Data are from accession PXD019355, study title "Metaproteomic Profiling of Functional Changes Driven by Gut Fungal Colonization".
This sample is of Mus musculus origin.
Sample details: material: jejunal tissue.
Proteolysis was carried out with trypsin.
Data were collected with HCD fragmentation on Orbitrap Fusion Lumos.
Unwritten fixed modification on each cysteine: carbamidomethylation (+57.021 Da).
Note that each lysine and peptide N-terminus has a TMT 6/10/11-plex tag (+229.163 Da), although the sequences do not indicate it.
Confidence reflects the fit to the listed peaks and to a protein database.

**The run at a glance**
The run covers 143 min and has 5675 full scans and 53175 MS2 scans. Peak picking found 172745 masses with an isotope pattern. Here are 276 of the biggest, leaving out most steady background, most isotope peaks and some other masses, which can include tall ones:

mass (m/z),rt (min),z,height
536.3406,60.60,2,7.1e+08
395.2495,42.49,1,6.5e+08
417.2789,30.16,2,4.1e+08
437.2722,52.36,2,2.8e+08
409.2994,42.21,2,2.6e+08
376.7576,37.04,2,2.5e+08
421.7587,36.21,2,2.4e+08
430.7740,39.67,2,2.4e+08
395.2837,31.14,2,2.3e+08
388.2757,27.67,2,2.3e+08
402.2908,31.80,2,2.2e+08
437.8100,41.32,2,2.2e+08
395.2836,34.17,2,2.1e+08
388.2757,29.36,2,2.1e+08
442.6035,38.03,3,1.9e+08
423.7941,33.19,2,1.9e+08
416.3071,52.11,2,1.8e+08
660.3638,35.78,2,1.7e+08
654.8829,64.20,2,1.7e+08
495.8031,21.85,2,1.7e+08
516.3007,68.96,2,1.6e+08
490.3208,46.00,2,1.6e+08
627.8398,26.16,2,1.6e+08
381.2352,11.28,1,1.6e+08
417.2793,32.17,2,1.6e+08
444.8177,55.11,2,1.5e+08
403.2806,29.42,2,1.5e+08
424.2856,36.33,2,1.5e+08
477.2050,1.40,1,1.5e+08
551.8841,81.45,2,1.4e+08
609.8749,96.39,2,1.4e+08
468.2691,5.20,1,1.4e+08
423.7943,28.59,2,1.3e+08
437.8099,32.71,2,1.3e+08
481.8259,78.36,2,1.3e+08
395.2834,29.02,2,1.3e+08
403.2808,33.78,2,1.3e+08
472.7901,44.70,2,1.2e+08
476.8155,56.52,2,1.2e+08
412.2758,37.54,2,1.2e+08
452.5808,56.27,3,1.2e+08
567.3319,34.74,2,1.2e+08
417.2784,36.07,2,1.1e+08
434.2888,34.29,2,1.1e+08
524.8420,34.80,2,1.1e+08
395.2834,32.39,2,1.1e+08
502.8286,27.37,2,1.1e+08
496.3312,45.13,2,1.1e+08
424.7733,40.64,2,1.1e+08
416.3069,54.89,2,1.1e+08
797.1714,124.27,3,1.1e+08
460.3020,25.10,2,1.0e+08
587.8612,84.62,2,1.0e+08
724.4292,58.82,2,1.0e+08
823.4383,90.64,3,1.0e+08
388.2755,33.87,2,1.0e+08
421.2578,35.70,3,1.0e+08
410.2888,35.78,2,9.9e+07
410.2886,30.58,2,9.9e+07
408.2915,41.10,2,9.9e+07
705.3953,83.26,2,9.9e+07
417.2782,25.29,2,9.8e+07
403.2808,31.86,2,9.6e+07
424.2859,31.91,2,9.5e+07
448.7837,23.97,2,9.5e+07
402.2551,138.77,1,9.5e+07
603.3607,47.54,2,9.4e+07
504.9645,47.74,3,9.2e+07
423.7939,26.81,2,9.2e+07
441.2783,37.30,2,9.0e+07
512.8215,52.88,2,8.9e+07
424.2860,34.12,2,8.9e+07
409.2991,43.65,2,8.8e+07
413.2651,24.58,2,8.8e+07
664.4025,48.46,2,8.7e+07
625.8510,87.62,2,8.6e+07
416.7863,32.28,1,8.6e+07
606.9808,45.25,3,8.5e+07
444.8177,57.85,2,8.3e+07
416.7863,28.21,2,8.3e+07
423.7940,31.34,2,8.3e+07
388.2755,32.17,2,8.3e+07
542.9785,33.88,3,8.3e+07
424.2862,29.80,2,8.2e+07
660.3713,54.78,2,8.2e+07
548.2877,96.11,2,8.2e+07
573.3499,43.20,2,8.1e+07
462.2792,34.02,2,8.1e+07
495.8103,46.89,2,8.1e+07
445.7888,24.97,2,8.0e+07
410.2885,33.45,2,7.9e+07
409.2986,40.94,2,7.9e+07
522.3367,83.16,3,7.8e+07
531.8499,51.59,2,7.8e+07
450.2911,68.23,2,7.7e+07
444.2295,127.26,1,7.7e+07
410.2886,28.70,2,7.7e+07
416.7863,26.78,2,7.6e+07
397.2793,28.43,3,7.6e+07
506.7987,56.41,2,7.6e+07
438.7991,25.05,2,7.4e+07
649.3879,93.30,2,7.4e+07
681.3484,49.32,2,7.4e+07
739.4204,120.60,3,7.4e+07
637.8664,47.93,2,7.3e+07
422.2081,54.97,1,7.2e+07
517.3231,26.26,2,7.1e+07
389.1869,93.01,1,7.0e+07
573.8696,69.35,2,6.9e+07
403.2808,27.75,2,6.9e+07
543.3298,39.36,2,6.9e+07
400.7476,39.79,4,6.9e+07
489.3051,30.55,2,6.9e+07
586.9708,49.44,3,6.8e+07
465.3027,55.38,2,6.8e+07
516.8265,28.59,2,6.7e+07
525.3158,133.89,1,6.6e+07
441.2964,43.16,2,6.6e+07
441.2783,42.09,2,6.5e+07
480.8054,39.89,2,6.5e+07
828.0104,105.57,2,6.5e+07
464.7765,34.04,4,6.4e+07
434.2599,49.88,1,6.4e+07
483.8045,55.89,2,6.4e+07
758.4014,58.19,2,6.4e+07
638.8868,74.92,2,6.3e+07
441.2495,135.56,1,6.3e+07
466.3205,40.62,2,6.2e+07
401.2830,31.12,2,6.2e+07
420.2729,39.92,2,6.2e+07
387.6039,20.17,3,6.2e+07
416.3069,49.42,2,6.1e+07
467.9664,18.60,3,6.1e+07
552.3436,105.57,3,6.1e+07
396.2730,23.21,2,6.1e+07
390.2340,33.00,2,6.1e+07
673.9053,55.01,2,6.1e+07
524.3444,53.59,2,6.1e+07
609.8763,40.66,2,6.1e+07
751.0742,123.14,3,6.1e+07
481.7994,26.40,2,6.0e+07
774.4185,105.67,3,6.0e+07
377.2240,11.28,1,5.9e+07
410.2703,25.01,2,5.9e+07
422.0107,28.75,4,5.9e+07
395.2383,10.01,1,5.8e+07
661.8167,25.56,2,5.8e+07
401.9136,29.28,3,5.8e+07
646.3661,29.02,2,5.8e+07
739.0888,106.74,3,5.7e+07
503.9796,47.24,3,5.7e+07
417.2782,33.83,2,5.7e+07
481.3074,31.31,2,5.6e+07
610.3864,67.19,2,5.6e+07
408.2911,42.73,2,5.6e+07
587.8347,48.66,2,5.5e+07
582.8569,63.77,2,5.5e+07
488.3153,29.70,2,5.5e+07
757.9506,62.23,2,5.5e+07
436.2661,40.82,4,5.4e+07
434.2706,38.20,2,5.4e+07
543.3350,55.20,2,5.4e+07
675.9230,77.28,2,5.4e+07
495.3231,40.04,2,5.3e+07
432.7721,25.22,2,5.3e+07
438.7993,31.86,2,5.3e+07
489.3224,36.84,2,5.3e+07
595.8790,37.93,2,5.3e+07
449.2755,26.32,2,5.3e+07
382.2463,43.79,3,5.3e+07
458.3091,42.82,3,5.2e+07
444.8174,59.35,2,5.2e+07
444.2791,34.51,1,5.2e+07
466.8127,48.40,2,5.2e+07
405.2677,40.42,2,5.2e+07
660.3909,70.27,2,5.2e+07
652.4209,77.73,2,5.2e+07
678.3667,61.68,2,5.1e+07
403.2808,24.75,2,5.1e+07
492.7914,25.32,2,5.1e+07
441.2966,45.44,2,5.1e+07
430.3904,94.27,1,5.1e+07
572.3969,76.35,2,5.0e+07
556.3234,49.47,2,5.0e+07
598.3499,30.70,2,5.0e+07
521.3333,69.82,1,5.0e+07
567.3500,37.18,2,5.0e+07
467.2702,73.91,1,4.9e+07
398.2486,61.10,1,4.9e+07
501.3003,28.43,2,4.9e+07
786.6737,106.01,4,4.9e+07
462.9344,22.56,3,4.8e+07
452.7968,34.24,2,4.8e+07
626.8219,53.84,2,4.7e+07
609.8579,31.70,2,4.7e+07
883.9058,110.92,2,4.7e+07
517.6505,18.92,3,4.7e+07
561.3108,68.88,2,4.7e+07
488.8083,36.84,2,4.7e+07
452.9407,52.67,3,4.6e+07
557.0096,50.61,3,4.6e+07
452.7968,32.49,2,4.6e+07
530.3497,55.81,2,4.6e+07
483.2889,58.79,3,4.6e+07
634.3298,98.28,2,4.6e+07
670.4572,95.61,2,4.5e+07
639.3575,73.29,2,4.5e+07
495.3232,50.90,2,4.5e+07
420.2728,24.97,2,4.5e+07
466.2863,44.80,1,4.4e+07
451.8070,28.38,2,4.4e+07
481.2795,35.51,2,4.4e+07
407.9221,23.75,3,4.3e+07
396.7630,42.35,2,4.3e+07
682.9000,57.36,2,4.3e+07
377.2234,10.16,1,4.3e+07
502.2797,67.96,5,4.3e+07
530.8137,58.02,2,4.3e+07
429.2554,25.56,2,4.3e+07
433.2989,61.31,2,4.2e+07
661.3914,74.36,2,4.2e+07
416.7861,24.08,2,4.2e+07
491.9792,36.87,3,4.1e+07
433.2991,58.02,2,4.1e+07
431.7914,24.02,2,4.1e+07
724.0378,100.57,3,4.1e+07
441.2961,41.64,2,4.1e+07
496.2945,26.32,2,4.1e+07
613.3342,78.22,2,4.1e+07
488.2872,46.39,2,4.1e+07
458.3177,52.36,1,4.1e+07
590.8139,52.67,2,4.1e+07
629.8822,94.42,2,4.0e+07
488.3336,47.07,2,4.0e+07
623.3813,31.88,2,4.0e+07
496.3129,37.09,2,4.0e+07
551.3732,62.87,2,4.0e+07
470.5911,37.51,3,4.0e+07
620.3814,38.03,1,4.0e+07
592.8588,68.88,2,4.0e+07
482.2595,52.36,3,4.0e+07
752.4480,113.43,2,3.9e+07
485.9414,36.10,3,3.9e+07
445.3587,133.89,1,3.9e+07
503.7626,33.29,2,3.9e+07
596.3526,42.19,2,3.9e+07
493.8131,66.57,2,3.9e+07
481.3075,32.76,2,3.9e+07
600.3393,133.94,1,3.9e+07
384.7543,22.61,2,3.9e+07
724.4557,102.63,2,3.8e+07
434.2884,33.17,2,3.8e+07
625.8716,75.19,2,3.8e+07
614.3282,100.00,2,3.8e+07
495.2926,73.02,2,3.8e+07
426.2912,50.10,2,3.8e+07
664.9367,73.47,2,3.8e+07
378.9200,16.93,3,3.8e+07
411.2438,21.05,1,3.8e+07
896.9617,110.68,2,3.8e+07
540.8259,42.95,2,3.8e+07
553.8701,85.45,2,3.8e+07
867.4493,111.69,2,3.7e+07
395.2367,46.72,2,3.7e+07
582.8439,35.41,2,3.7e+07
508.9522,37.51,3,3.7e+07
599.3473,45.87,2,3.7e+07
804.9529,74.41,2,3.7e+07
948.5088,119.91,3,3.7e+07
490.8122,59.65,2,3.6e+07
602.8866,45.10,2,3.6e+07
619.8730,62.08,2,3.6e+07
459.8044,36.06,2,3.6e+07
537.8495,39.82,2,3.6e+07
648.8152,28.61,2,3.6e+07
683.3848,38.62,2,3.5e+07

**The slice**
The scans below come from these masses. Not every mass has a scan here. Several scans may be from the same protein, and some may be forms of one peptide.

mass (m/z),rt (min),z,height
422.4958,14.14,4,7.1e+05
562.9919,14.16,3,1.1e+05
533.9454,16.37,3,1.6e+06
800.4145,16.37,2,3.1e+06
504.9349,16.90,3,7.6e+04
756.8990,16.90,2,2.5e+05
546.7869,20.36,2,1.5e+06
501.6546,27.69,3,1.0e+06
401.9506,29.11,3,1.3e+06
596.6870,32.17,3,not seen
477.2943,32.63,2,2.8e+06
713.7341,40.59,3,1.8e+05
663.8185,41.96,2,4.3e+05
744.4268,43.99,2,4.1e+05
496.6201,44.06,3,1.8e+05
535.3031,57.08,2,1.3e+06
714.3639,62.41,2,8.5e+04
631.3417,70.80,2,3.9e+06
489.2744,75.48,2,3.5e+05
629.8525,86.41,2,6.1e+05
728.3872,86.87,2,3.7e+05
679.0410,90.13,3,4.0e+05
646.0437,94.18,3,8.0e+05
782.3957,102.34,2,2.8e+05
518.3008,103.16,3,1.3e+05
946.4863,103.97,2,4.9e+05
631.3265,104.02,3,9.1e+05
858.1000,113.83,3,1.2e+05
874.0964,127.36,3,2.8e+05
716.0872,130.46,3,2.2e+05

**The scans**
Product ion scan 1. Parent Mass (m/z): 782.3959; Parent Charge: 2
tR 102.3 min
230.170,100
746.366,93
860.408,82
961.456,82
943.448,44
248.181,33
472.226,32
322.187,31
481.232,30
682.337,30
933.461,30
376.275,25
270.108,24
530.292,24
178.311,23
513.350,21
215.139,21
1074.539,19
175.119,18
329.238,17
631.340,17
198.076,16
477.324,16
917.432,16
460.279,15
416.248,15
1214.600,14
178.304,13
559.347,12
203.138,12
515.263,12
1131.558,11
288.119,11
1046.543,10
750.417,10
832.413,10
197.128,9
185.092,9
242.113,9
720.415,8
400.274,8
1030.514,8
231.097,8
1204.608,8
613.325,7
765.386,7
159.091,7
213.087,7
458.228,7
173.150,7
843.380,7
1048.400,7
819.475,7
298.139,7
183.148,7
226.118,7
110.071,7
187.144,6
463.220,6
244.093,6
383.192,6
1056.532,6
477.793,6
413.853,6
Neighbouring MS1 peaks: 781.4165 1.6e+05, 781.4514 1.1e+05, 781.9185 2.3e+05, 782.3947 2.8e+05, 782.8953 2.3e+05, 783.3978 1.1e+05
Matched peaks: cleaved tag at 230.170 | b4+ at 746.366 | b5+ at 860.408 | b6+ at 961.456 | b6-H2O+ at 943.448 | a6+ at 933.461 | GTE-H2O internal at 270.108 | b2+ at 530.292 | b7+ at 1074.539 | b3+ at 631.340 | b1+ at 416.248 | b9-H2O+ at 1214.600 | y2+ at 203.138 | b8+ at 1131.558 | GTE internal at 288.119 | a7+ at 1046.543 | a5+ at 832.413 | b3-H2O+ at 613.325 | immonium W at 159.091 | b5-NH3+ at 843.380 | b7-H2O+ at 1056.532
Rank 1: WNTDNTLGTEIA
Confidence in the match: firm, 99%
From: Non-selective voltage-gated ion channel VDAC2 (Vdac2, Q60930)

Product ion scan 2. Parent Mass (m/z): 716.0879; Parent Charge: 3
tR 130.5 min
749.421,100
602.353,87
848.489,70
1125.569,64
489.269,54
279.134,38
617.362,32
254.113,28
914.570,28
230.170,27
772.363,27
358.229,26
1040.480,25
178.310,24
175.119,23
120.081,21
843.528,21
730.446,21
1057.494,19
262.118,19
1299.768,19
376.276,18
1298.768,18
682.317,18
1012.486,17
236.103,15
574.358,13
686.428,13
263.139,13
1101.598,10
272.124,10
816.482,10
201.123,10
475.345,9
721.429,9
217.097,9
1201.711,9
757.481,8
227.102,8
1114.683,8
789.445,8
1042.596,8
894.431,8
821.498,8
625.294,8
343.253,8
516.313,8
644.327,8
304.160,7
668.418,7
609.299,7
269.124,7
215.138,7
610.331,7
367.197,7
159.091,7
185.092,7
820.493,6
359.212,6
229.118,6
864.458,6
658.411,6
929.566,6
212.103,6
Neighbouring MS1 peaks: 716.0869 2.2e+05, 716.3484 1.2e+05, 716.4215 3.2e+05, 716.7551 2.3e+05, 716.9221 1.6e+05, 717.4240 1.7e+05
Matched peaks: b4+ at 749.421 | b3+ at 602.353 | b5+ at 848.489 | b2+ at 489.269 | y5+ at 617.362 | PSS-H2O internal at 254.113 | y8+ at 914.570 | cleaved tag at 230.170 | b1+ at 358.229 | y1+ at 175.119 | immonium F at 120.081 | y7+ at 843.528 | y6+ at 730.446 | y12+ iso1 at 1299.768 | y12+ at 1298.768 | a3+ at 574.358 | b8-H2O+ at 1101.598 | PSS internal at 272.124 | SI internal at 201.123 | a4+ at 721.429 | y11+ at 1201.711 | y10+ at 1114.683 | y4+ at 516.313 | y2+ at 304.160 | LT internal at 215.138 | PS internal at 185.092 | y15-H2O++ at 820.493
Rank 1: QMIFVPSSIALLTVLER
Confidence in the match: firm, 99%
From: Estradiol 17-beta-dehydrogenase 11 (Hsd17b11, Q9EQ06)

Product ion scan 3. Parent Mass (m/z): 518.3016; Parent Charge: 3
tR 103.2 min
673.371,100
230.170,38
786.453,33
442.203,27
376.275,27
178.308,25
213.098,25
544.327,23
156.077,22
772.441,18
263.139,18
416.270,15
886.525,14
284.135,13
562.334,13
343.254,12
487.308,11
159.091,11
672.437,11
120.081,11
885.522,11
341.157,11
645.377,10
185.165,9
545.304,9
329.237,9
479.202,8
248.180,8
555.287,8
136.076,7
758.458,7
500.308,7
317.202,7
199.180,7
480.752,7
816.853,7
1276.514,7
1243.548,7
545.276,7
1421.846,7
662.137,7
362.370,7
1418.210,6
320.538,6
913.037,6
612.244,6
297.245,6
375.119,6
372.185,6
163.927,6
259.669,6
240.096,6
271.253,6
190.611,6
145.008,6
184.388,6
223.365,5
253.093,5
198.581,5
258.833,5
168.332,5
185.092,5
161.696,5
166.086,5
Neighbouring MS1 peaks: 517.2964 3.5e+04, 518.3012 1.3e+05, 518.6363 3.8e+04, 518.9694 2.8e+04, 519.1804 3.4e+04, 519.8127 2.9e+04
Matched peaks: b5+ at 673.371 | cleaved tag at 230.170 | b6+ at 786.453 | y5+ at 442.203 | y2+ at 213.098 | b4+ at 544.327 | y1+ at 156.077 | b2+ at 416.270 | y3+ at 284.135 | b3+ at 487.308 | b7+ at 885.522 | y4+ at 341.157 | a5+ at 645.377 | y6+ at 555.287 | a6+ at 758.458 | b1+ at 317.202
Rank 1: SVAGEIVLITGAGH
Confidence in the match: firm, 99%
From: Estradiol 17-beta-dehydrogenase 11 (Hsd17b11, Q9EQ06)

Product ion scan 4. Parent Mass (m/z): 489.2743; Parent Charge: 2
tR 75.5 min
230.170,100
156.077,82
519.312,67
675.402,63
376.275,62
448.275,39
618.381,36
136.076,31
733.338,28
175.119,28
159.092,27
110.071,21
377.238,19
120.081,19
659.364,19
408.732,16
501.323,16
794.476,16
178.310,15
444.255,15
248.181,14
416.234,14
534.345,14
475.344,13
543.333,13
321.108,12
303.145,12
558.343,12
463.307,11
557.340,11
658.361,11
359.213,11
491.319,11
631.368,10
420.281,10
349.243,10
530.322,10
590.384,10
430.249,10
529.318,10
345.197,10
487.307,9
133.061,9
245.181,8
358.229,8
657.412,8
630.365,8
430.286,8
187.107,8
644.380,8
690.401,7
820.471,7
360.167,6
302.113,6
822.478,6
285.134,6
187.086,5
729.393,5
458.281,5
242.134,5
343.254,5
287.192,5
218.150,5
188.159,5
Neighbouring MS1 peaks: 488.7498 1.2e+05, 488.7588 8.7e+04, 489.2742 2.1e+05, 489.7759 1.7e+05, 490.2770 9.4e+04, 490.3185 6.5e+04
Matched peaks: cleaved tag at 230.170 | y1+ at 156.077 | b3+ at 519.312 | b5+ at 675.402 | b2+ at 448.275 | b4+ at 618.381 | immonium H at 110.071 | b1+ at 377.238 | immonium F at 120.081 | a6+ at 794.476 | y2+ at 303.145 | a3+ at 491.319 | a2+ at 420.281 | a1+ at 349.243 | a4+ at 590.384 | y3+ at 360.167 | b6+ at 822.478 | y2-H2O+ at 285.134
Rank 1: FAAVGFH
Confidence in the match: firm, 98%
From: Estradiol 17-beta-dehydrogenase 11 (Hsd17b11, Q9EQ06) (or a close relative)

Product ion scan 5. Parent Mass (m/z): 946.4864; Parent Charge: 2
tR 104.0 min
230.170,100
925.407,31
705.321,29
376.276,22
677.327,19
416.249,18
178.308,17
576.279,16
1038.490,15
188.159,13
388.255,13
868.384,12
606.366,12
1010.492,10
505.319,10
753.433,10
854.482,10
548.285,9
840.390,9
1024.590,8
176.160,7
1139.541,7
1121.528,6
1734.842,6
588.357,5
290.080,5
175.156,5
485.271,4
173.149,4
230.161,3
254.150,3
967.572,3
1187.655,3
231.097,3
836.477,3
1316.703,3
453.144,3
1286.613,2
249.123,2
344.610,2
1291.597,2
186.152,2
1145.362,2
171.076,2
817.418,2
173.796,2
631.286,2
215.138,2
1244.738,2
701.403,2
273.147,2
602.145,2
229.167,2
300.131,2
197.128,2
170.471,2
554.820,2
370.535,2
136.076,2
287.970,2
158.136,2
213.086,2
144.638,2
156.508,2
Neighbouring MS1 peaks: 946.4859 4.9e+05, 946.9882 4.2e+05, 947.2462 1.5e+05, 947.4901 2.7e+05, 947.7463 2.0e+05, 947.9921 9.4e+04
Matched peaks: cleaved tag at 230.170 | b5+ at 925.407 | b3+ at 705.321 | y1+ at 376.276 | a3+ at 677.327 | b1+ at 416.249 | b2+ at 576.279 | b6+ at 1038.490 | a1+ at 388.255 | b4+ at 868.384 | y3+ at 606.366 | a6+ at 1010.492 | y2+ at 505.319 | y4+ at 753.433 | y5+ at 854.482 | a2+ at 548.285 | a4+ at 840.390 | y7+ at 1024.590 | b7+ at 1139.541 | b7-H2O+ at 1121.528 | y3-H2O+ at 588.357 | CE internal at 290.080 | y6+ at 967.572 | y8+ at 1187.655 | TE internal at 231.097 | y5-H2O+ at 836.477 | y9+ at 1316.703 | CEY internal at 453.144 | b8+ at 1286.613 | TF internal at 249.123 | LT internal at 215.138 | LT-H2O internal at 197.128 | immonium Y at 136.076 | TE-H2O internal at 213.086
Rank 1: WCEYGLTFTEK
Confidence in the match: firm, 99%
From: Non-selective voltage-gated ion channel VDAC2 (Vdac2, Q60930)

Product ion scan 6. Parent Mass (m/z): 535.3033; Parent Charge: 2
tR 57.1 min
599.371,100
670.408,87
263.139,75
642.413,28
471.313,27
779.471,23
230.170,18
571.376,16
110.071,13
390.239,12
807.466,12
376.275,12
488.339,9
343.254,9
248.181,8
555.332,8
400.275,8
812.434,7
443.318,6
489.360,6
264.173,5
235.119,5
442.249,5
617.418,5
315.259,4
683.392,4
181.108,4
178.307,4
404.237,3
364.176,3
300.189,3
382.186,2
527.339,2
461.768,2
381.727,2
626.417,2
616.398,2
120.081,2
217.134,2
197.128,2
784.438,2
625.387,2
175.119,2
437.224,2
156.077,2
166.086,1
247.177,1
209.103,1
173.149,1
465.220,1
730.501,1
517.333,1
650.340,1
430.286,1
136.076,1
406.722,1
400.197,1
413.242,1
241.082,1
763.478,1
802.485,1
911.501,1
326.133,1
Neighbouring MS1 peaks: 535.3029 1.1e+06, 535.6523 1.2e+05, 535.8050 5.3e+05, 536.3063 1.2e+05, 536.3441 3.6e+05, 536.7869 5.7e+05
Matched peaks: b4+ at 599.371 | b5+ at 670.408 | y2+ at 263.139 | a5+ at 642.413 | b3+ at 471.313 | a6+ at 779.471 | cleaved tag at 230.170 | a4+ at 571.376 | immonium H at 110.071 | b6+ at 807.466 | b1+ at 343.254 | b2+ at 400.275 | a3+ at 443.318 | HP internal at 235.119 | a1+ at 315.259 | AH-CO internal at 181.108 | b6++ at 404.237 | y7++ at 364.176 | y3-H2O+ at 382.186 | immonium F at 120.081 | y1+ at 166.086 | AH internal at 209.103 | y3+ at 400.197
Rank 1: LGAQAHPF
Confidence in the match: firm, 99%
From: Estradiol 17-beta-dehydrogenase 11 (Hsd17b11, Q9EQ06)

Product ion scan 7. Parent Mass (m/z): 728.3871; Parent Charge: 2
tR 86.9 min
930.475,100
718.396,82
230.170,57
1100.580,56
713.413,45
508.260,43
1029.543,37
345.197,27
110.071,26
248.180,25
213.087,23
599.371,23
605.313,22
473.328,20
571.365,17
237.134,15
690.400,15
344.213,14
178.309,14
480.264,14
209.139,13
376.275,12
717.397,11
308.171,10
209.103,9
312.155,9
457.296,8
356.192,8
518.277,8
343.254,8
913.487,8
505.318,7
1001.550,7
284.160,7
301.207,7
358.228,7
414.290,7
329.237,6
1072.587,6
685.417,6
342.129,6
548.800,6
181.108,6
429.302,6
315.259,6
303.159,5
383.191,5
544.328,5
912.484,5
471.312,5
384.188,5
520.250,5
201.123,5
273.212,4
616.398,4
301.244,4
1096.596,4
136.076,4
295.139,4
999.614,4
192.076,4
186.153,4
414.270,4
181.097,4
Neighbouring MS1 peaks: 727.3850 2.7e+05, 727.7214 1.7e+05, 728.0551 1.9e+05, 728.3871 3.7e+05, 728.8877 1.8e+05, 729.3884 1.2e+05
Matched peaks: b6+ at 930.475 | b4+ at 718.396 | cleaved tag at 230.170 | b8+ at 1100.580 | b2+ at 508.260 | b7+ at 1029.543 | b1+ at 345.197 | immonium H at 110.071 | PD internal at 213.087 | b3+ at 605.313 | HV internal at 237.134 | a4+ at 690.400 | a2+ at 480.264 | HV-CO internal at 209.139 | VAH internal at 308.171 | AH internal at 209.103 | PDV internal at 312.155 | y3+ at 356.192 | a7+ at 1001.550 | a8+ at 1072.587 | AH-CO internal at 181.108 | PDVA internal at 383.191 | PDVAH internal at 520.250 | y2-H2O+ at 201.123 | immonium Y at 136.076
Rank 1: DYPLPDVAHVT
Confidence in the match: firm, 99%
From: Cytochrome c oxidase subunit 4 isoform 1, mitochondrial (Cox4i1, P19783)

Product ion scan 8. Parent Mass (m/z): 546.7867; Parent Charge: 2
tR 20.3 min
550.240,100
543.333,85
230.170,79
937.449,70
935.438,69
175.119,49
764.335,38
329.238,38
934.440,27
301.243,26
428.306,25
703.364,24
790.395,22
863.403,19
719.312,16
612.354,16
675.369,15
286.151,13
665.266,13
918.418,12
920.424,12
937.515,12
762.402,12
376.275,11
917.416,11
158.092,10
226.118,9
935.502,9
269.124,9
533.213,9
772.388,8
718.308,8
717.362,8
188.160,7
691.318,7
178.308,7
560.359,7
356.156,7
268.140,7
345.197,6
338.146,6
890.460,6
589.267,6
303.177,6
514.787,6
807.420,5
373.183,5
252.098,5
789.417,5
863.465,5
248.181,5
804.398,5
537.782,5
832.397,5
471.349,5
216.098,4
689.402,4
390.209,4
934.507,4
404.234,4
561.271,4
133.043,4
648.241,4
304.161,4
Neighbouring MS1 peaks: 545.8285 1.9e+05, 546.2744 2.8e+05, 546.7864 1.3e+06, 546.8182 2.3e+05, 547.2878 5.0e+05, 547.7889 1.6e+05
Matched peaks: y4+ at 550.240 | b3+ at 543.333 | cleaved tag at 230.170 | y1+ at 175.119 | y6+ at 764.335 | b1+ at 329.238 | a1+ at 301.243 | b2+ at 428.306 | b4+ at 703.364 | b5+ at 790.395 | a4+ at 675.369 | y2-NH3+ at 286.151 | y5+ at 665.266 | a5+ at 762.402 | y1-NH3+ at 158.092 | y4-NH3+ at 533.213 | b5-H2O+ at 772.388 | y2+ at 303.177 | y3-NH3+ at 373.183 | prec-H2O++ at 537.782 | SQ internal at 216.098 | y3+ at 390.209 | immonium C(cam) at 133.043 | y5-NH3+ at 648.241
Rank 1: VVDCSQR
Confidence in the match: firm, 99%
From: Estradiol 17-beta-dehydrogenase 11 (Hsd17b11, Q9EQ06)

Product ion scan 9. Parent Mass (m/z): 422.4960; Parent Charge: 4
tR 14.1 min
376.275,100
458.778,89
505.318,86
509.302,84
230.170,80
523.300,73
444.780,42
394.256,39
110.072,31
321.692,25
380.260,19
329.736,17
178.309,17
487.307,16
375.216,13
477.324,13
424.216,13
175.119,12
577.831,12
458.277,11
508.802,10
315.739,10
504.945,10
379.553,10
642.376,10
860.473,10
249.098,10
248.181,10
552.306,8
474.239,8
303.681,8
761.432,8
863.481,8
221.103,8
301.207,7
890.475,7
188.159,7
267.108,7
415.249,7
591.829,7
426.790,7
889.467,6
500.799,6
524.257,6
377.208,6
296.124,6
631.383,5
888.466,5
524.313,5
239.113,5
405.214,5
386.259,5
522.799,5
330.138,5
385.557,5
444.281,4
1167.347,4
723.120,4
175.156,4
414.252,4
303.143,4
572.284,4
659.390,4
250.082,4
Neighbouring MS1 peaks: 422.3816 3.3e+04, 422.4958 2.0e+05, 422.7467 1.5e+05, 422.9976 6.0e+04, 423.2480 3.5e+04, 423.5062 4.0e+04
Matched peaks: y1+ at 376.275 | b4++ at 458.778 | y2+ at 505.318 | cleaved tag at 230.170 | b5++ at 523.300 | b3++ at 394.256 | immonium H at 110.072 | y3++ at 321.692 | b2++ at 329.736 | y2-H2O+ at 487.307 | y3+ at 642.376 | EH-H2O internal at 249.098 | b1+ at 301.207 | EH internal at 267.108 | b6++ at 591.829 | y4-H2O++ at 377.208 | EH-CO internal at 239.113
Rank 1: AKEEEHEK
Confidence in the match: firm, 99%
From: Calpastatin (Cast, P51125)

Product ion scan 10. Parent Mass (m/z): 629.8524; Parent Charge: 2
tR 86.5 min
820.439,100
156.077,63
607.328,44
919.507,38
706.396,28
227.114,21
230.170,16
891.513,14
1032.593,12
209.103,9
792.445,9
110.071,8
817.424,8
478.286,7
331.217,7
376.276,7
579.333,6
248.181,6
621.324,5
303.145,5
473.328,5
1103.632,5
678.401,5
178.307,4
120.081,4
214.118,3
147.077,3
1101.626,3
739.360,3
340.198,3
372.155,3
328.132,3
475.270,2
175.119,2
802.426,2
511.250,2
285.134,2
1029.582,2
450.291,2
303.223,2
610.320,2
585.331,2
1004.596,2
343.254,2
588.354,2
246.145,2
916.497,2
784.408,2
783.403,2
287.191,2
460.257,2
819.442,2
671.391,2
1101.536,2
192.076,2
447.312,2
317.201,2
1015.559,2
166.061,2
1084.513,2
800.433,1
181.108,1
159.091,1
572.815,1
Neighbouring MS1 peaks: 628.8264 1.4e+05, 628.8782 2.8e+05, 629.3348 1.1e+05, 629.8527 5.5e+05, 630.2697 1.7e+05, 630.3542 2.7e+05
Matched peaks: b5+ at 820.439 | y1+ at 156.077 | b3+ at 607.328 | b6+ at 919.507 | b4+ at 706.396 | y2+ at 227.114 | cleaved tag at 230.170 | a6+ at 891.513 | b7+ at 1032.593 | y2-H2O+ at 209.103 | a5+ at 792.445 | immonium H at 110.071 | b2+ at 478.286 | b1+ at 331.217 | a3+ at 579.333 | b8+ at 1103.632 | a4+ at 678.401 | immonium F at 120.081 | VN internal at 214.118 | y3+ at 340.198 | b5-H2O+ at 802.426 | a2+ at 450.291 | a1+ at 303.223 | a7+ at 1004.596 | b7-NH3+ at 1015.559
Rank 1: TFEVNVLAH
Confidence in the match: firm, 99%
From: Estradiol 17-beta-dehydrogenase 11 (Hsd17b11, Q9EQ06)

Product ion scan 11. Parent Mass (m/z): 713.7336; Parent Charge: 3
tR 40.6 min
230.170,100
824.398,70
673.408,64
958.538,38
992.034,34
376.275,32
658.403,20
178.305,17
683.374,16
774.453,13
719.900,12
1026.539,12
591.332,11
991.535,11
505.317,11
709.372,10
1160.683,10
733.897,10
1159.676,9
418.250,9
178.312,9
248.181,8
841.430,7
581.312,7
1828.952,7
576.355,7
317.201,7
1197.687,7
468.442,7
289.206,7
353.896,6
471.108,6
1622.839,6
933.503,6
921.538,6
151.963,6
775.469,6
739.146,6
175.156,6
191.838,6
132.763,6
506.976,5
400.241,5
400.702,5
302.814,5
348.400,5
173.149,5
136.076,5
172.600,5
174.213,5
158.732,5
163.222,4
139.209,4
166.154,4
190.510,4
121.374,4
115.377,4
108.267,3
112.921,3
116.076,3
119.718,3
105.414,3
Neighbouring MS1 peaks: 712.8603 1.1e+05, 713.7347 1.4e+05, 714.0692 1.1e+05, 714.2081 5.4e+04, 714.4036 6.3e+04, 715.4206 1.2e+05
Matched peaks: cleaved tag at 230.170 | b5+ at 824.398 | y4+ at 673.408 | y7+ at 958.538 | y1+ at 376.275 | y8++ at 658.403 | b8++ at 683.374 | y5+ at 774.453 | b6++ at 591.332 | y2+ at 505.317 | b4+ at 709.372 | b9++ at 733.897 | b2+ at 418.250 | b3+ at 581.312 | y3+ at 576.355 | b1+ at 317.201 | a1+ at 289.206 | b2-H2O+ at 400.241 | immonium Y at 136.076
Rank 1: STYQDKPSTPAEK
Confidence in the match: firm, 99%
From: Calpastatin (Cast, P51125)

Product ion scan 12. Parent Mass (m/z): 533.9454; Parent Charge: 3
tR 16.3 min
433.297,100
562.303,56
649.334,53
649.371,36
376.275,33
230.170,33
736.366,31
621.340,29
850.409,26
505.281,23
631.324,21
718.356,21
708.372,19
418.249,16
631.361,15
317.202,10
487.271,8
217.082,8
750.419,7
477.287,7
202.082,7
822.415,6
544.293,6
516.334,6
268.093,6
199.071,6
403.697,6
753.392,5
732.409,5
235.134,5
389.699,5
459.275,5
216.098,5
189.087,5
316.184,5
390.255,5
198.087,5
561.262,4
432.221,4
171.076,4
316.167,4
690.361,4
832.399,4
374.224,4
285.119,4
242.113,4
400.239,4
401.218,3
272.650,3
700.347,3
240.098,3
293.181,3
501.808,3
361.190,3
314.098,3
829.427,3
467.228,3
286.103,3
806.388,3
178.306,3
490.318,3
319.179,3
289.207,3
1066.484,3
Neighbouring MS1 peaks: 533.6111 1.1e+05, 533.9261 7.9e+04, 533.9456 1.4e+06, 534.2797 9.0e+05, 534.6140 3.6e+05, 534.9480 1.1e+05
Matched peaks: y2+ at 433.297 | b4+ at 562.303 | b5+ at 649.334 | y4+ at 649.371 | y1+ at 376.275 | cleaved tag at 230.170 | b6+ at 736.366 | a5+ at 621.340 | b7+ at 850.409 | b3+ at 505.281 | b5-H2O+ at 631.324 | b6-H2O+ at 718.356 | a6+ at 708.372 | b2+ at 418.249 | y4-H2O+ at 631.361 | b1+ at 317.202 | b3-H2O+ at 487.271 | TD internal at 217.082 | y5+ at 750.419 | a3+ at 477.287 | SN internal at 202.082 | a7+ at 822.415 | b4-H2O+ at 544.293 | y3-H2O+ at 516.334 | TD-H2O internal at 199.071 | y5-H2O+ at 732.409 | NT internal at 216.098 | TS internal at 189.087 | y4-H2O++ at 316.184 | a2+ at 390.255 | NT-H2O internal at 198.087 | TS-H2O internal at 171.076 | b7-H2O+ at 832.399 | b2-H2O+ at 400.239 | a1+ at 289.207 | b9+ at 1066.484
Rank 1: STSGSSNTDTGK
Confidence in the match: firm, 99%
From: Non-selective voltage-gated ion channel VDAC2 (Vdac2, Q60930)

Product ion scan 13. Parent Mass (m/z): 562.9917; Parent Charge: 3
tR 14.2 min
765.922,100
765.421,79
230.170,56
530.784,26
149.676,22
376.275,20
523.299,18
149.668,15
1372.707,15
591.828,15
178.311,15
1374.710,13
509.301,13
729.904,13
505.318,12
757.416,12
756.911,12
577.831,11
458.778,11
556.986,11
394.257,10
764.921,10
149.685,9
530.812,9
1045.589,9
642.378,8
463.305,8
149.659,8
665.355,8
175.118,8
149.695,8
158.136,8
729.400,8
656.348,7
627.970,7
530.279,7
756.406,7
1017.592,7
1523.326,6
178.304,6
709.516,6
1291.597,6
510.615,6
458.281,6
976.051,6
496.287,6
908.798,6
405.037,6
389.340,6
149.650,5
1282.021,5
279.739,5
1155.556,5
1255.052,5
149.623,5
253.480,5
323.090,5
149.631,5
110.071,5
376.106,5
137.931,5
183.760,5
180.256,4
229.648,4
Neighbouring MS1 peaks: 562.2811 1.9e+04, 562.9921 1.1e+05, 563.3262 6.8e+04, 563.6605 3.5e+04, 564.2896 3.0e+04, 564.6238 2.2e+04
The same neutral mass as scan 9, at another charge and at about the same time. Recurring here: scan 9's b3++, b4++, b5++, b6++, y1+, y2+ and y3+.
Matched peaks: cleaved tag at 230.170 | y1+ at 376.275 | b5++ at 523.299 | b6++ at 591.828 | y2+ at 505.318 | b4++ at 458.778 | prec-H2O+++ at 556.986 | b3++ at 394.257 | b5+ at 1045.589 | y3+ at 642.378 | b7++ at 656.348 | a5+ at 1017.592 | immonium H at 110.071
Rank 1: AKEEEHEK
Confidence in the match: good, 95%
From: Calpastatin (Cast, P51125)

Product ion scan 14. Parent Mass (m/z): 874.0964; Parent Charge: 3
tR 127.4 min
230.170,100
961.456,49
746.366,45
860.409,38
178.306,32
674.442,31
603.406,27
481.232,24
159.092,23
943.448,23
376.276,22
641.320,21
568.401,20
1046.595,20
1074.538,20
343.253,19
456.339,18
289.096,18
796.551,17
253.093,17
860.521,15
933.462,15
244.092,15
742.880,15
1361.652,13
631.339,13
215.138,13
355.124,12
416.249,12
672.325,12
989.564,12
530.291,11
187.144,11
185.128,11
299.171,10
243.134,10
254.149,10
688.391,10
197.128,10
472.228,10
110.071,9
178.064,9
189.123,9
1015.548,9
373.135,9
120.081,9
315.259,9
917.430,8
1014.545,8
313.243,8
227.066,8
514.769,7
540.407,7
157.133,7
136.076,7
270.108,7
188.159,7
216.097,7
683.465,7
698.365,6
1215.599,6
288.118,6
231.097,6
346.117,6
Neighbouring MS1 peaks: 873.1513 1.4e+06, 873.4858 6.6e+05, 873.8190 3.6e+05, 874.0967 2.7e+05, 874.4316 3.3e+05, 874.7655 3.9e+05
Compared with scan 1, this peptide measures about 1056.49 Da heavier. Recurring here: that scan's b1+, b2+, b3+, b4+, b5+, b6+ and b7+.
Matched peaks: cleaved tag at 230.170 | b6+ at 961.456 | b4+ at 746.366 | b5+ at 860.409 | immonium W at 159.092 | b6-H2O+ at 943.448 | b7+ at 1074.538 | a6+ at 933.462 | b10+ at 1361.652 | b3+ at 631.339 | EDQ-H2O internal at 355.124 | b1+ at 416.249 | b2+ at 530.291 | y3-H2O+ at 299.171 | y2+ at 189.123 | EDQ internal at 373.135 | GTE-H2O internal at 270.108 | GTE internal at 288.118 | CQG internal at 346.117
Rank 1: WNTDNTLGTEIAIEDQICQGL
Confidence in the match: good, 90%
From: Non-selective voltage-gated ion channel VDAC2 (Vdac2, Q60930)

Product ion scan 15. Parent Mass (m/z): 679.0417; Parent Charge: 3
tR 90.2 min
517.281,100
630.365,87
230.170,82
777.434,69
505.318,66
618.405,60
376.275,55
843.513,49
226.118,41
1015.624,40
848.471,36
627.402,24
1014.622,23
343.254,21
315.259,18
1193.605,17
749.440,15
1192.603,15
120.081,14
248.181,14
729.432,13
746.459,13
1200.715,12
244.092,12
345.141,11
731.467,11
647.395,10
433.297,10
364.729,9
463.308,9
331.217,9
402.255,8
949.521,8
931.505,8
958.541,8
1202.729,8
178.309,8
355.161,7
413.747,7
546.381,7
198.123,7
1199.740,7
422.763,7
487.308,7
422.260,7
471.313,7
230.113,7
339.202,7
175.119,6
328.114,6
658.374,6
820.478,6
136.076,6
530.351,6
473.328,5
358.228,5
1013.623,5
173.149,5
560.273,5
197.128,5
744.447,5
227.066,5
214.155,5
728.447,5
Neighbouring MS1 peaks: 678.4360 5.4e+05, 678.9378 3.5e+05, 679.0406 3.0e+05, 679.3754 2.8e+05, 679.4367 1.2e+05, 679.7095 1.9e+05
Matched peaks: b3+ at 517.281 | b4+ at 630.365 | cleaved tag at 230.170 | b5+ at 777.434 | y2+ at 505.318 | y3+ at 618.405 | y1+ at 376.275 | y5+ at 843.513 | PQ internal at 226.118 | b6+ at 848.471 | b9+ iso1 at 1193.605 | a5+ at 749.440 | b9+ at 1192.603 | immonium F at 120.081 | y4-NH3+ at 729.432 | y4+ at 746.459 | QD internal at 244.092 | TQD internal at 345.141 | y4-H2O++ at 364.729 | b1+ at 331.217 | b2+ at 402.255 | b7+ at 949.521 | b7-H2O+ at 931.505 | y6+ at 958.541 | y5-NH3++ at 413.747 | PQ-CO internal at 198.123 | y5++ iso1 at 422.763 | y2-H2O+ at 487.308 | y5++ at 422.260 | TQ internal at 230.113 | PQI internal at 339.202 | a6+ at 820.478 | y4-H2O+ at 728.447
Rank 1: TADLFATQDPQIEK
Confidence in the match: firm, 99%
From: Estradiol 17-beta-dehydrogenase 11 (Hsd17b11, Q9EQ06)

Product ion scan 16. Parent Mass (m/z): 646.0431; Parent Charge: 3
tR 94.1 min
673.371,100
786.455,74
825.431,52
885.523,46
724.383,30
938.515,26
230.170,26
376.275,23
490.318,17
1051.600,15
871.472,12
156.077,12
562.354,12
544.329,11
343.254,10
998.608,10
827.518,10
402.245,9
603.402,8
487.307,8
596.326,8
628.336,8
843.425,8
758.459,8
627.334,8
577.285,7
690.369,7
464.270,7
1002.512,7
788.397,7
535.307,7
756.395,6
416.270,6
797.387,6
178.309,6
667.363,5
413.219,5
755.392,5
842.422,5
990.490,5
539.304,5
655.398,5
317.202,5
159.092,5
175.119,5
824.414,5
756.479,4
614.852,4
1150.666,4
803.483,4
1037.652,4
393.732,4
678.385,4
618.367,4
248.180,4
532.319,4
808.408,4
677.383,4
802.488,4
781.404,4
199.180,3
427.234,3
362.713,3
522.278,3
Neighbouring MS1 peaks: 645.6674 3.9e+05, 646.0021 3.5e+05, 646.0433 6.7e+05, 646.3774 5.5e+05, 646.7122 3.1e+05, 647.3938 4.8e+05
Relative to scan 3, this peptide measures about 383.22 Da heavier. Recurring here: that scan's b1+, b2+, b3+, b4+, b5+, b6+ and b7+. Shifted by that mass: scan 3's y1+ to 539.304 (y5+ here), y2+ to 596.326 (y6+ here), y3+ to 667.363 (y7+ here), y4+ to 724.383 (y8+ here), y5+ to 825.431 (y9+ here).
Matched peaks: b5+ at 673.371 | b6+ at 786.455 | y9+ at 825.431 | b7+ at 885.523 | y8+ at 724.383 | y10+ at 938.515 | cleaved tag at 230.170 | y11+ at 1051.600 | b4+ at 544.329 | b8+ at 998.608 | y4+ at 402.245 | b3+ at 487.307 | y6+ at 596.326 | a6+ at 758.459 | b2+ at 416.270 | y7+ at 667.363 | y9++ at 413.219 | y5+ at 539.304 | b1+ at 317.202 | y1+ at 175.119 | y12+ at 1150.666 | y9-NH3+ at 808.408 | y5-NH3+ at 522.278
Rank 1: SVAGEIVLITGAGHGIGR
Confidence in the match: firm, 99%
From: Estradiol 17-beta-dehydrogenase 11 (Hsd17b11, Q9EQ06)

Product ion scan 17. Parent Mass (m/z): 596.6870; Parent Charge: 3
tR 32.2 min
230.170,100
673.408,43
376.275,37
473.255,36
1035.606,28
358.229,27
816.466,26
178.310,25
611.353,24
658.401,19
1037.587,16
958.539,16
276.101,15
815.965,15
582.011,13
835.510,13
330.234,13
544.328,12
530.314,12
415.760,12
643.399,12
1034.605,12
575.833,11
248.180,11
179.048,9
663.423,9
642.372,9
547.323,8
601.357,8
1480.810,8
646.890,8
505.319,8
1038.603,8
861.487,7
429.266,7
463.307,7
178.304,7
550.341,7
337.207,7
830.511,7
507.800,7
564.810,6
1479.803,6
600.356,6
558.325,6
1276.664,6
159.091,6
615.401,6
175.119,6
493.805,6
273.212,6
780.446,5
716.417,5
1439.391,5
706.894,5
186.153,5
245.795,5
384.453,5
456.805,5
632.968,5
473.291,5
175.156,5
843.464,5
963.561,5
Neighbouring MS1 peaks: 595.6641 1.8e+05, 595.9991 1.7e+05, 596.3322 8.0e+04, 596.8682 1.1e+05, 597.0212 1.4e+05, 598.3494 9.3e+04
Relative to scan 11, the neutral mass is about 351.14 Da lighter. Shared peaks include that scan's y1+, y2+, y4+, y7+ and y8++. Moved by the same mass, divided by the ion's charge: that scan's b4+ to 358.229 (b1+ here), b5+ to 473.255 (b2+ here), b6++ to 415.760 (b3++ here), b8++ to 507.800 (b5++ here), b9++ to 558.325 (b6++ here).
Matched peaks: cleaved tag at 230.170 | y4+ at 673.408 | y1+ at 376.275 | b2+ at 473.255 | b1+ at 358.229 | y8++ at 658.401 | y7+ at 958.539 | a1+ at 330.234 | b3++ at 415.760 | KPST internal at 643.399 | b8++ at 642.372 | y2+ at 505.319 | y6+ at 861.487 | y4++ at 337.207 | b3+ at 830.511 | b5++ at 507.800 | b6++ at 558.325 | b9++ at 706.894
Rank 1: QDKPSTPAEK
Confidence in the match: firm, 99%
From: Calpastatin (Cast, P51125)

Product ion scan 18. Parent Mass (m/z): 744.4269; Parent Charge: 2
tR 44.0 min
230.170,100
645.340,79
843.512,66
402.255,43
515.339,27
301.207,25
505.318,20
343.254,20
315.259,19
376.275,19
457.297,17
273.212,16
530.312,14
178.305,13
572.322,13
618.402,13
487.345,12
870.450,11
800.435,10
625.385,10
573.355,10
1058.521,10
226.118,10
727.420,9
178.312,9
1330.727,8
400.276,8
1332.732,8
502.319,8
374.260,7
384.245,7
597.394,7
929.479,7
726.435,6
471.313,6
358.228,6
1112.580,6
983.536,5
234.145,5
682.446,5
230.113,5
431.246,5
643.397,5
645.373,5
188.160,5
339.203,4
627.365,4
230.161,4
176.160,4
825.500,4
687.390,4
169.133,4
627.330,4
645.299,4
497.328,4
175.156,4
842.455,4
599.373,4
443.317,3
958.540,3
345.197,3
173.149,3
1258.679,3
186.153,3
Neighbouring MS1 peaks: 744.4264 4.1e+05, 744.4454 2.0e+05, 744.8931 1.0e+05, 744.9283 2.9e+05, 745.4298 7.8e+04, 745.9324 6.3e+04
Against scan 15, the neutral mass is about 547.26 Da lighter. Recurring here: that scan's y1+, y2+, y3+, y5+ and y6+. Shifted by that mass: scan 15's b6+ to 301.207 (b1+ here), b7+ to 402.255 (b2+ here), b9+ to 645.340 (b4+ here).
Matched peaks: cleaved tag at 230.170 | b4+ at 645.340 | y5+ at 843.512 | b2+ at 402.255 | b1+ at 301.207 | y2+ at 505.318 | y1+ at 376.275 | a1+ at 273.212 | b3+ at 530.312 | y3+ at 618.402 | b6+ at 870.450 | PQ internal at 226.118 | a3+ at 502.319 | a2+ at 374.260 | b2-H2O+ at 384.245 | b8+ at 1112.580 | b7+ at 983.536 | TQ internal at 230.113 | PQI internal at 339.203 | y5-H2O+ at 825.500 | b4-H2O+ at 627.330 | a6+ at 842.455 | y6+ at 958.540
Rank 1: ATQDPQIEK
Confidence in the match: firm, 99%
From: Estradiol 17-beta-dehydrogenase 11 (Hsd17b11, Q9EQ06)

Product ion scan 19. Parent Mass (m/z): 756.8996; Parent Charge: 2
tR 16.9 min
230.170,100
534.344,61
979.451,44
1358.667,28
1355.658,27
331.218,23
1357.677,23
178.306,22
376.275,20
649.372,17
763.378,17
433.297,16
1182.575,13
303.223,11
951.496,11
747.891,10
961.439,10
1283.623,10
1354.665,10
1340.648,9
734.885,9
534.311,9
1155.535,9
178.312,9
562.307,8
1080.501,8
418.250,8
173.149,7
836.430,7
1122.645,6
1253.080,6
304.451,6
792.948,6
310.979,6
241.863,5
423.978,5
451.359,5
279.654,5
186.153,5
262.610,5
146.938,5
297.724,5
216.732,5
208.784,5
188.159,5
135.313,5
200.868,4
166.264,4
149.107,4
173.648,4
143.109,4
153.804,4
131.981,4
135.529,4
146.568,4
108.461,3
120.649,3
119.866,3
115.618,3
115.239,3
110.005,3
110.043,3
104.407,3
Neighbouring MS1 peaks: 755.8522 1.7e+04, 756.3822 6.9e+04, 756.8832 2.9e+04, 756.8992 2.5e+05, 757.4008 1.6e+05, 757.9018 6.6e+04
Relative to scan 12, this peptide measures about 87.03 Da lighter. Recurring here: that scan's y1+, y2+ and y4+. Moved by the same mass: scan 12's b2+ to 331.218 (b1+ here), b3+ to 418.250 (b2+ here), b5+ to 562.307 (b4+ here), b7+ to 763.378 (b6+ here), b9+ to 979.451 (b8+ here).
Matched peaks: cleaved tag at 230.170 | y3+ at 534.344 | b8+ at 979.451 | b1+ at 331.218 | y1+ at 376.275 | y4+ at 649.372 | b6+ at 763.378 | y2+ at 433.297 | y10+ at 1182.575 | a1+ at 303.223 | y7+ at 951.496 | prec-H2O++ at 747.891 | b8-H2O+ at 961.439 | a4+ at 534.311 | b4+ at 562.307 | b9+ at 1080.501 | b2+ at 418.250
Rank 1: TSGSSNTDTGK
Confidence in the match: firm, 99%
From: Non-selective voltage-gated ion channel VDAC2 (Vdac2, Q60930)

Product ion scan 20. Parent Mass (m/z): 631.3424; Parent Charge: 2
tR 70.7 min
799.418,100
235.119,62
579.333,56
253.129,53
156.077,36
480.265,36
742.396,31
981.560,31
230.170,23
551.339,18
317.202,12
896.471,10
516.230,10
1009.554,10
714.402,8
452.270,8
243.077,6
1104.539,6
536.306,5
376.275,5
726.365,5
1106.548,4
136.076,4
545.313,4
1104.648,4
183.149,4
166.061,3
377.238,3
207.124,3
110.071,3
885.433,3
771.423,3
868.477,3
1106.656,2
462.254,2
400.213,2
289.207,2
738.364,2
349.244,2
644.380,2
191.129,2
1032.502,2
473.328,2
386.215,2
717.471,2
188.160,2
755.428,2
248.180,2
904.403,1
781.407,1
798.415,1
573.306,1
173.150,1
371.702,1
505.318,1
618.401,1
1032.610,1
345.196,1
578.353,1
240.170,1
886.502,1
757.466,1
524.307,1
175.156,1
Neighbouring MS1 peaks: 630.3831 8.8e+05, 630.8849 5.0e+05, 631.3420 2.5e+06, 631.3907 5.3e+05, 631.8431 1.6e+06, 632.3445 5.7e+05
Matched peaks: b5+ at 799.418 | y2-H2O+ at 235.119 | b3+ at 579.333 | y2+ at 253.129 | y1+ at 156.077 | b2+ at 480.265 | b4+ at 742.396 | a7+ at 981.560 | cleaved tag at 230.170 | a3+ at 551.339 | b1+ at 317.202 | b6+ at 896.471 | b7+ at 1009.554 | a4+ at 714.402 | a2+ at 452.270 | immonium Y at 136.076 | immonium H at 110.071 | a5+ at 771.423 | a6+ at 868.477 | b2-H2O+ at 462.254 | a1+ at 289.207 | b5-H2O+ at 781.407
Rank 1: SYVYGPIPH
Confidence in the match: firm, 99%
From: Cytochrome c oxidase subunit 4 isoform 1, mitochondrial (Cox4i1, P19783)

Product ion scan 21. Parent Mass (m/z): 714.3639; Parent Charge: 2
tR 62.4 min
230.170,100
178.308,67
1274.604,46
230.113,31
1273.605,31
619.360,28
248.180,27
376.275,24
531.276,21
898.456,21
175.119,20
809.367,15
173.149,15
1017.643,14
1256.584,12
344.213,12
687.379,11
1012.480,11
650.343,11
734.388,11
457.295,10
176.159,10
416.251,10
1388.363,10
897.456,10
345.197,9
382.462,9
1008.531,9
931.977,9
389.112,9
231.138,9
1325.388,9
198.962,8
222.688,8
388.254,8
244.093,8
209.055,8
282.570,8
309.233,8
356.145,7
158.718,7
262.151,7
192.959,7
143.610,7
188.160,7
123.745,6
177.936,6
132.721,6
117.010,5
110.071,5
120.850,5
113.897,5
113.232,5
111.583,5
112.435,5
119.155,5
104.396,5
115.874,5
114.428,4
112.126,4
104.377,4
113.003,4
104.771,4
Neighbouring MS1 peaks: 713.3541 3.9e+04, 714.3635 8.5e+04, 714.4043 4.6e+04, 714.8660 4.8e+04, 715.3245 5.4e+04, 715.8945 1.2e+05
Matched peaks: cleaved tag at 230.170 | y3+ at 619.360 | b2+ at 531.276 | b4+ at 809.367 | y6+ at 1012.480 | y4+ at 734.388 | b1+ at 416.251 | y5+ at 897.456 | a1+ at 388.254 | y2-H2O+ at 244.093
Rank 1: WDYDKNE
Confidence in the match: tentative, 50%
Other candidates: none of these - tentative, 50%
From: Cytochrome c oxidase subunit 4 isoform 1, mitochondrial (Cox4i1, P19783), if the peptide is right

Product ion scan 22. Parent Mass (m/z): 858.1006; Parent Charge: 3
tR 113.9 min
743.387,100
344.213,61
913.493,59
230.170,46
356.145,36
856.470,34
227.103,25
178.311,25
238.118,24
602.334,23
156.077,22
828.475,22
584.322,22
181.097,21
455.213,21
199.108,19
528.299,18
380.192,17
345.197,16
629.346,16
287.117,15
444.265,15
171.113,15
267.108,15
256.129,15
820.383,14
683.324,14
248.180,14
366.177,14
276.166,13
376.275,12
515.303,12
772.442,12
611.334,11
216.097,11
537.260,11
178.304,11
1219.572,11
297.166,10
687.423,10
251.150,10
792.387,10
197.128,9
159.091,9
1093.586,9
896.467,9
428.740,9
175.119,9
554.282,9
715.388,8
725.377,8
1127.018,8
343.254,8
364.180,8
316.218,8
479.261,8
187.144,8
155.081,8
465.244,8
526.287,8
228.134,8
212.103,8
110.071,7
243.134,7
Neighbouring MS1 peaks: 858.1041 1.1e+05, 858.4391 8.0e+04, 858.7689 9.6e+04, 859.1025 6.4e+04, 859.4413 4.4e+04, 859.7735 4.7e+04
Matched peaks: b5+ at 743.387 | b1+ at 344.213 | b7+ at 913.493 | cleaved tag at 230.170 | EPE internal at 356.145 | b6+ at 856.470 | GPT-H2O internal at 238.118 | y1+ at 156.077 | a6+ at 828.475 | PEEV internal at 455.213 | b3+ at 528.299 | EHL internal at 380.192 | b4+ at 629.346 | y2+ at 287.117 | GPT internal at 256.129 | PEEVVE internal at 683.324 | VEH internal at 366.177 | b4-H2O+ at 611.334 | y4+ at 537.260 | y10+ at 1219.572 | b9-H2O+ at 1093.586 | b7-NH3+ at 896.467 | PEEVV internal at 554.282 | a5+ at 715.388 | b5-H2O+ at 725.377 | a1+ at 316.218 | VEHL internal at 479.261 | VVEH internal at 465.244 | immonium H at 110.071
Rank 1: NPSTNLGPTLEPEEVVEHLMH
Confidence in the match: firm, 99%
From: Estradiol 17-beta-dehydrogenase 11 (Hsd17b11, Q9EQ06)

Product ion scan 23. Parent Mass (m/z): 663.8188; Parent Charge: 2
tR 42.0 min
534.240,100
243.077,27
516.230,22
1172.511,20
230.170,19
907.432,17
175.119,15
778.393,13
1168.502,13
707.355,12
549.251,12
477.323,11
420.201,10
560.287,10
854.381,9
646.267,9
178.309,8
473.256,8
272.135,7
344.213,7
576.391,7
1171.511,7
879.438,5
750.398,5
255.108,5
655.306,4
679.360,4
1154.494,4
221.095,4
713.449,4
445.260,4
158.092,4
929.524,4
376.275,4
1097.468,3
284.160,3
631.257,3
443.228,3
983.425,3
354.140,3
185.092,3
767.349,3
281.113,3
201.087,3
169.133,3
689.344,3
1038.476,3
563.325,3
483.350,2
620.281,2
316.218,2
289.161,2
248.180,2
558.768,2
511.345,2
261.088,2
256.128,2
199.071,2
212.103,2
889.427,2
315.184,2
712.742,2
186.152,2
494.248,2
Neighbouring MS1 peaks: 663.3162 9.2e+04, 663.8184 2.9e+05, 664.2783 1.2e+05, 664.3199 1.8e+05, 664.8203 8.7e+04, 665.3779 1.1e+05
Matched peaks: cleaved tag at 230.170 | b6+ at 907.432 | y1+ at 175.119 | b5+ at 778.393 | b4+ at 707.355 | y3+ at 420.201 | b3+ at 560.287 | y7+ at 854.381 | b2+ at 473.256 | y2-NH3+ at 272.135 | b1+ at 344.213 | a6+ at 879.438 | a5+ at 750.398 | prec-NH3++ at 655.306 | a4+ at 679.360 | a2+ at 445.260 | y1-NH3+ at 158.092 | y8+ at 983.425 | y6+ at 767.349 | b4-H2O+ at 689.344 | b7+ at 1038.476 | y5+ at 620.281 | a1+ at 316.218 | y2+ at 289.161 | b6-H2O+ at 889.427
Rank 1: NESFAEMNR
Confidence in the match: firm, 99%
From: Cytochrome c oxidase subunit 4 isoform 1, mitochondrial (Cox4i1, P19783)

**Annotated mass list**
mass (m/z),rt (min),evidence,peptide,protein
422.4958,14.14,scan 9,AKEEEHEK,Cast
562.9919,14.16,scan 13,AKEEEHEK,Cast
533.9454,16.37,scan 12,STSGSSNTDTGK,Vdac2
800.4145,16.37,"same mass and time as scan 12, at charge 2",STSGSSNTDTGK,Vdac2
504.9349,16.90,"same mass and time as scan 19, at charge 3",TSGSSNTDTGK,Vdac2
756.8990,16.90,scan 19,TSGSSNTDTGK,Vdac2
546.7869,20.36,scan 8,VVDCSQR,Hsd17b11
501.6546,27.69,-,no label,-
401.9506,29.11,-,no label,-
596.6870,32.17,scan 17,QDKPSTPAEK,Cast
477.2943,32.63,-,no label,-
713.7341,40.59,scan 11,STYQDKPSTPAEK,Cast
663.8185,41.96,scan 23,NESFAEMNR,Cox4i1
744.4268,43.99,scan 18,ATQDPQIEK,Hsd17b11
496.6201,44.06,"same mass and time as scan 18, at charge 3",ATQDPQIEK,Hsd17b11
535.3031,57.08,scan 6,LGAQAHPF,Hsd17b11
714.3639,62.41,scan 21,WDYDKNE (uncertain),"Cox4i1, if the peptide is right"
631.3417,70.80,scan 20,SYVYGPIPH,Cox4i1
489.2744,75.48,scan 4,FAAVGFH,Hsd17b11 (or a close relative)
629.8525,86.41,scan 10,TFEVNVLAH,Hsd17b11
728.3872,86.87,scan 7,DYPLPDVAHVT,Cox4i1
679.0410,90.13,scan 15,TADLFATQDPQIEK,Hsd17b11
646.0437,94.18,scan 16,SVAGEIVLITGAGHGIGR,Hsd17b11
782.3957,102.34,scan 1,WNTDNTLGTEIA,Vdac2
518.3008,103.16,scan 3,SVAGEIVLITGAGH,Hsd17b11
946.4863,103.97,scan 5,WCEYGLTFTEK,Vdac2
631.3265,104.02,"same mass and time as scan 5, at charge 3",WCEYGLTFTEK,Vdac2
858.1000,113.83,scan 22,NPSTNLGPTLEPEEVVEHLMH,Hsd17b11
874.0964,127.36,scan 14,WNTDNTLGTEIAIEDQICQGL,Vdac2
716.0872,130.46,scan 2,QMIFVPSSIALLTVLER,Hsd17b11

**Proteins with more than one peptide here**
- Scans 1, 5, 12, 14 and 19: 5 peptides of Non-selective voltage-gated ion channel VDAC2 (Vdac2, Q60930). These scans cover residues 54-65 and 76-107 of its 295 residues.
- Scans 2, 3, 4, 6, 8, 10, 15, 16, 18 and 22: 10 peptides of Estradiol 17-beta-dehydrogenase 11 (Hsd17b11, Q9EQ06). These scans cover residues 33-50, 83-97, 126-148, 190-196, 228-248 and 255-271 of its 298 residues. 1 of the peptides could also come from a close relative.
- Scans 7, 20 and 23: 3 peptides of Cytochrome c oxidase subunit 4 isoform 1, mitochondrial (Cox4i1, P19783). These scans cover residues 43-53, 87-95 and 123-131 of its 169 residues. Scan 21 may belong here too.
- Scans 9, 11, 13 and 17: 3 peptides of Calpastatin (Cast, P51125). These scans cover residues 459-471 and 540-547 of its 788 residues.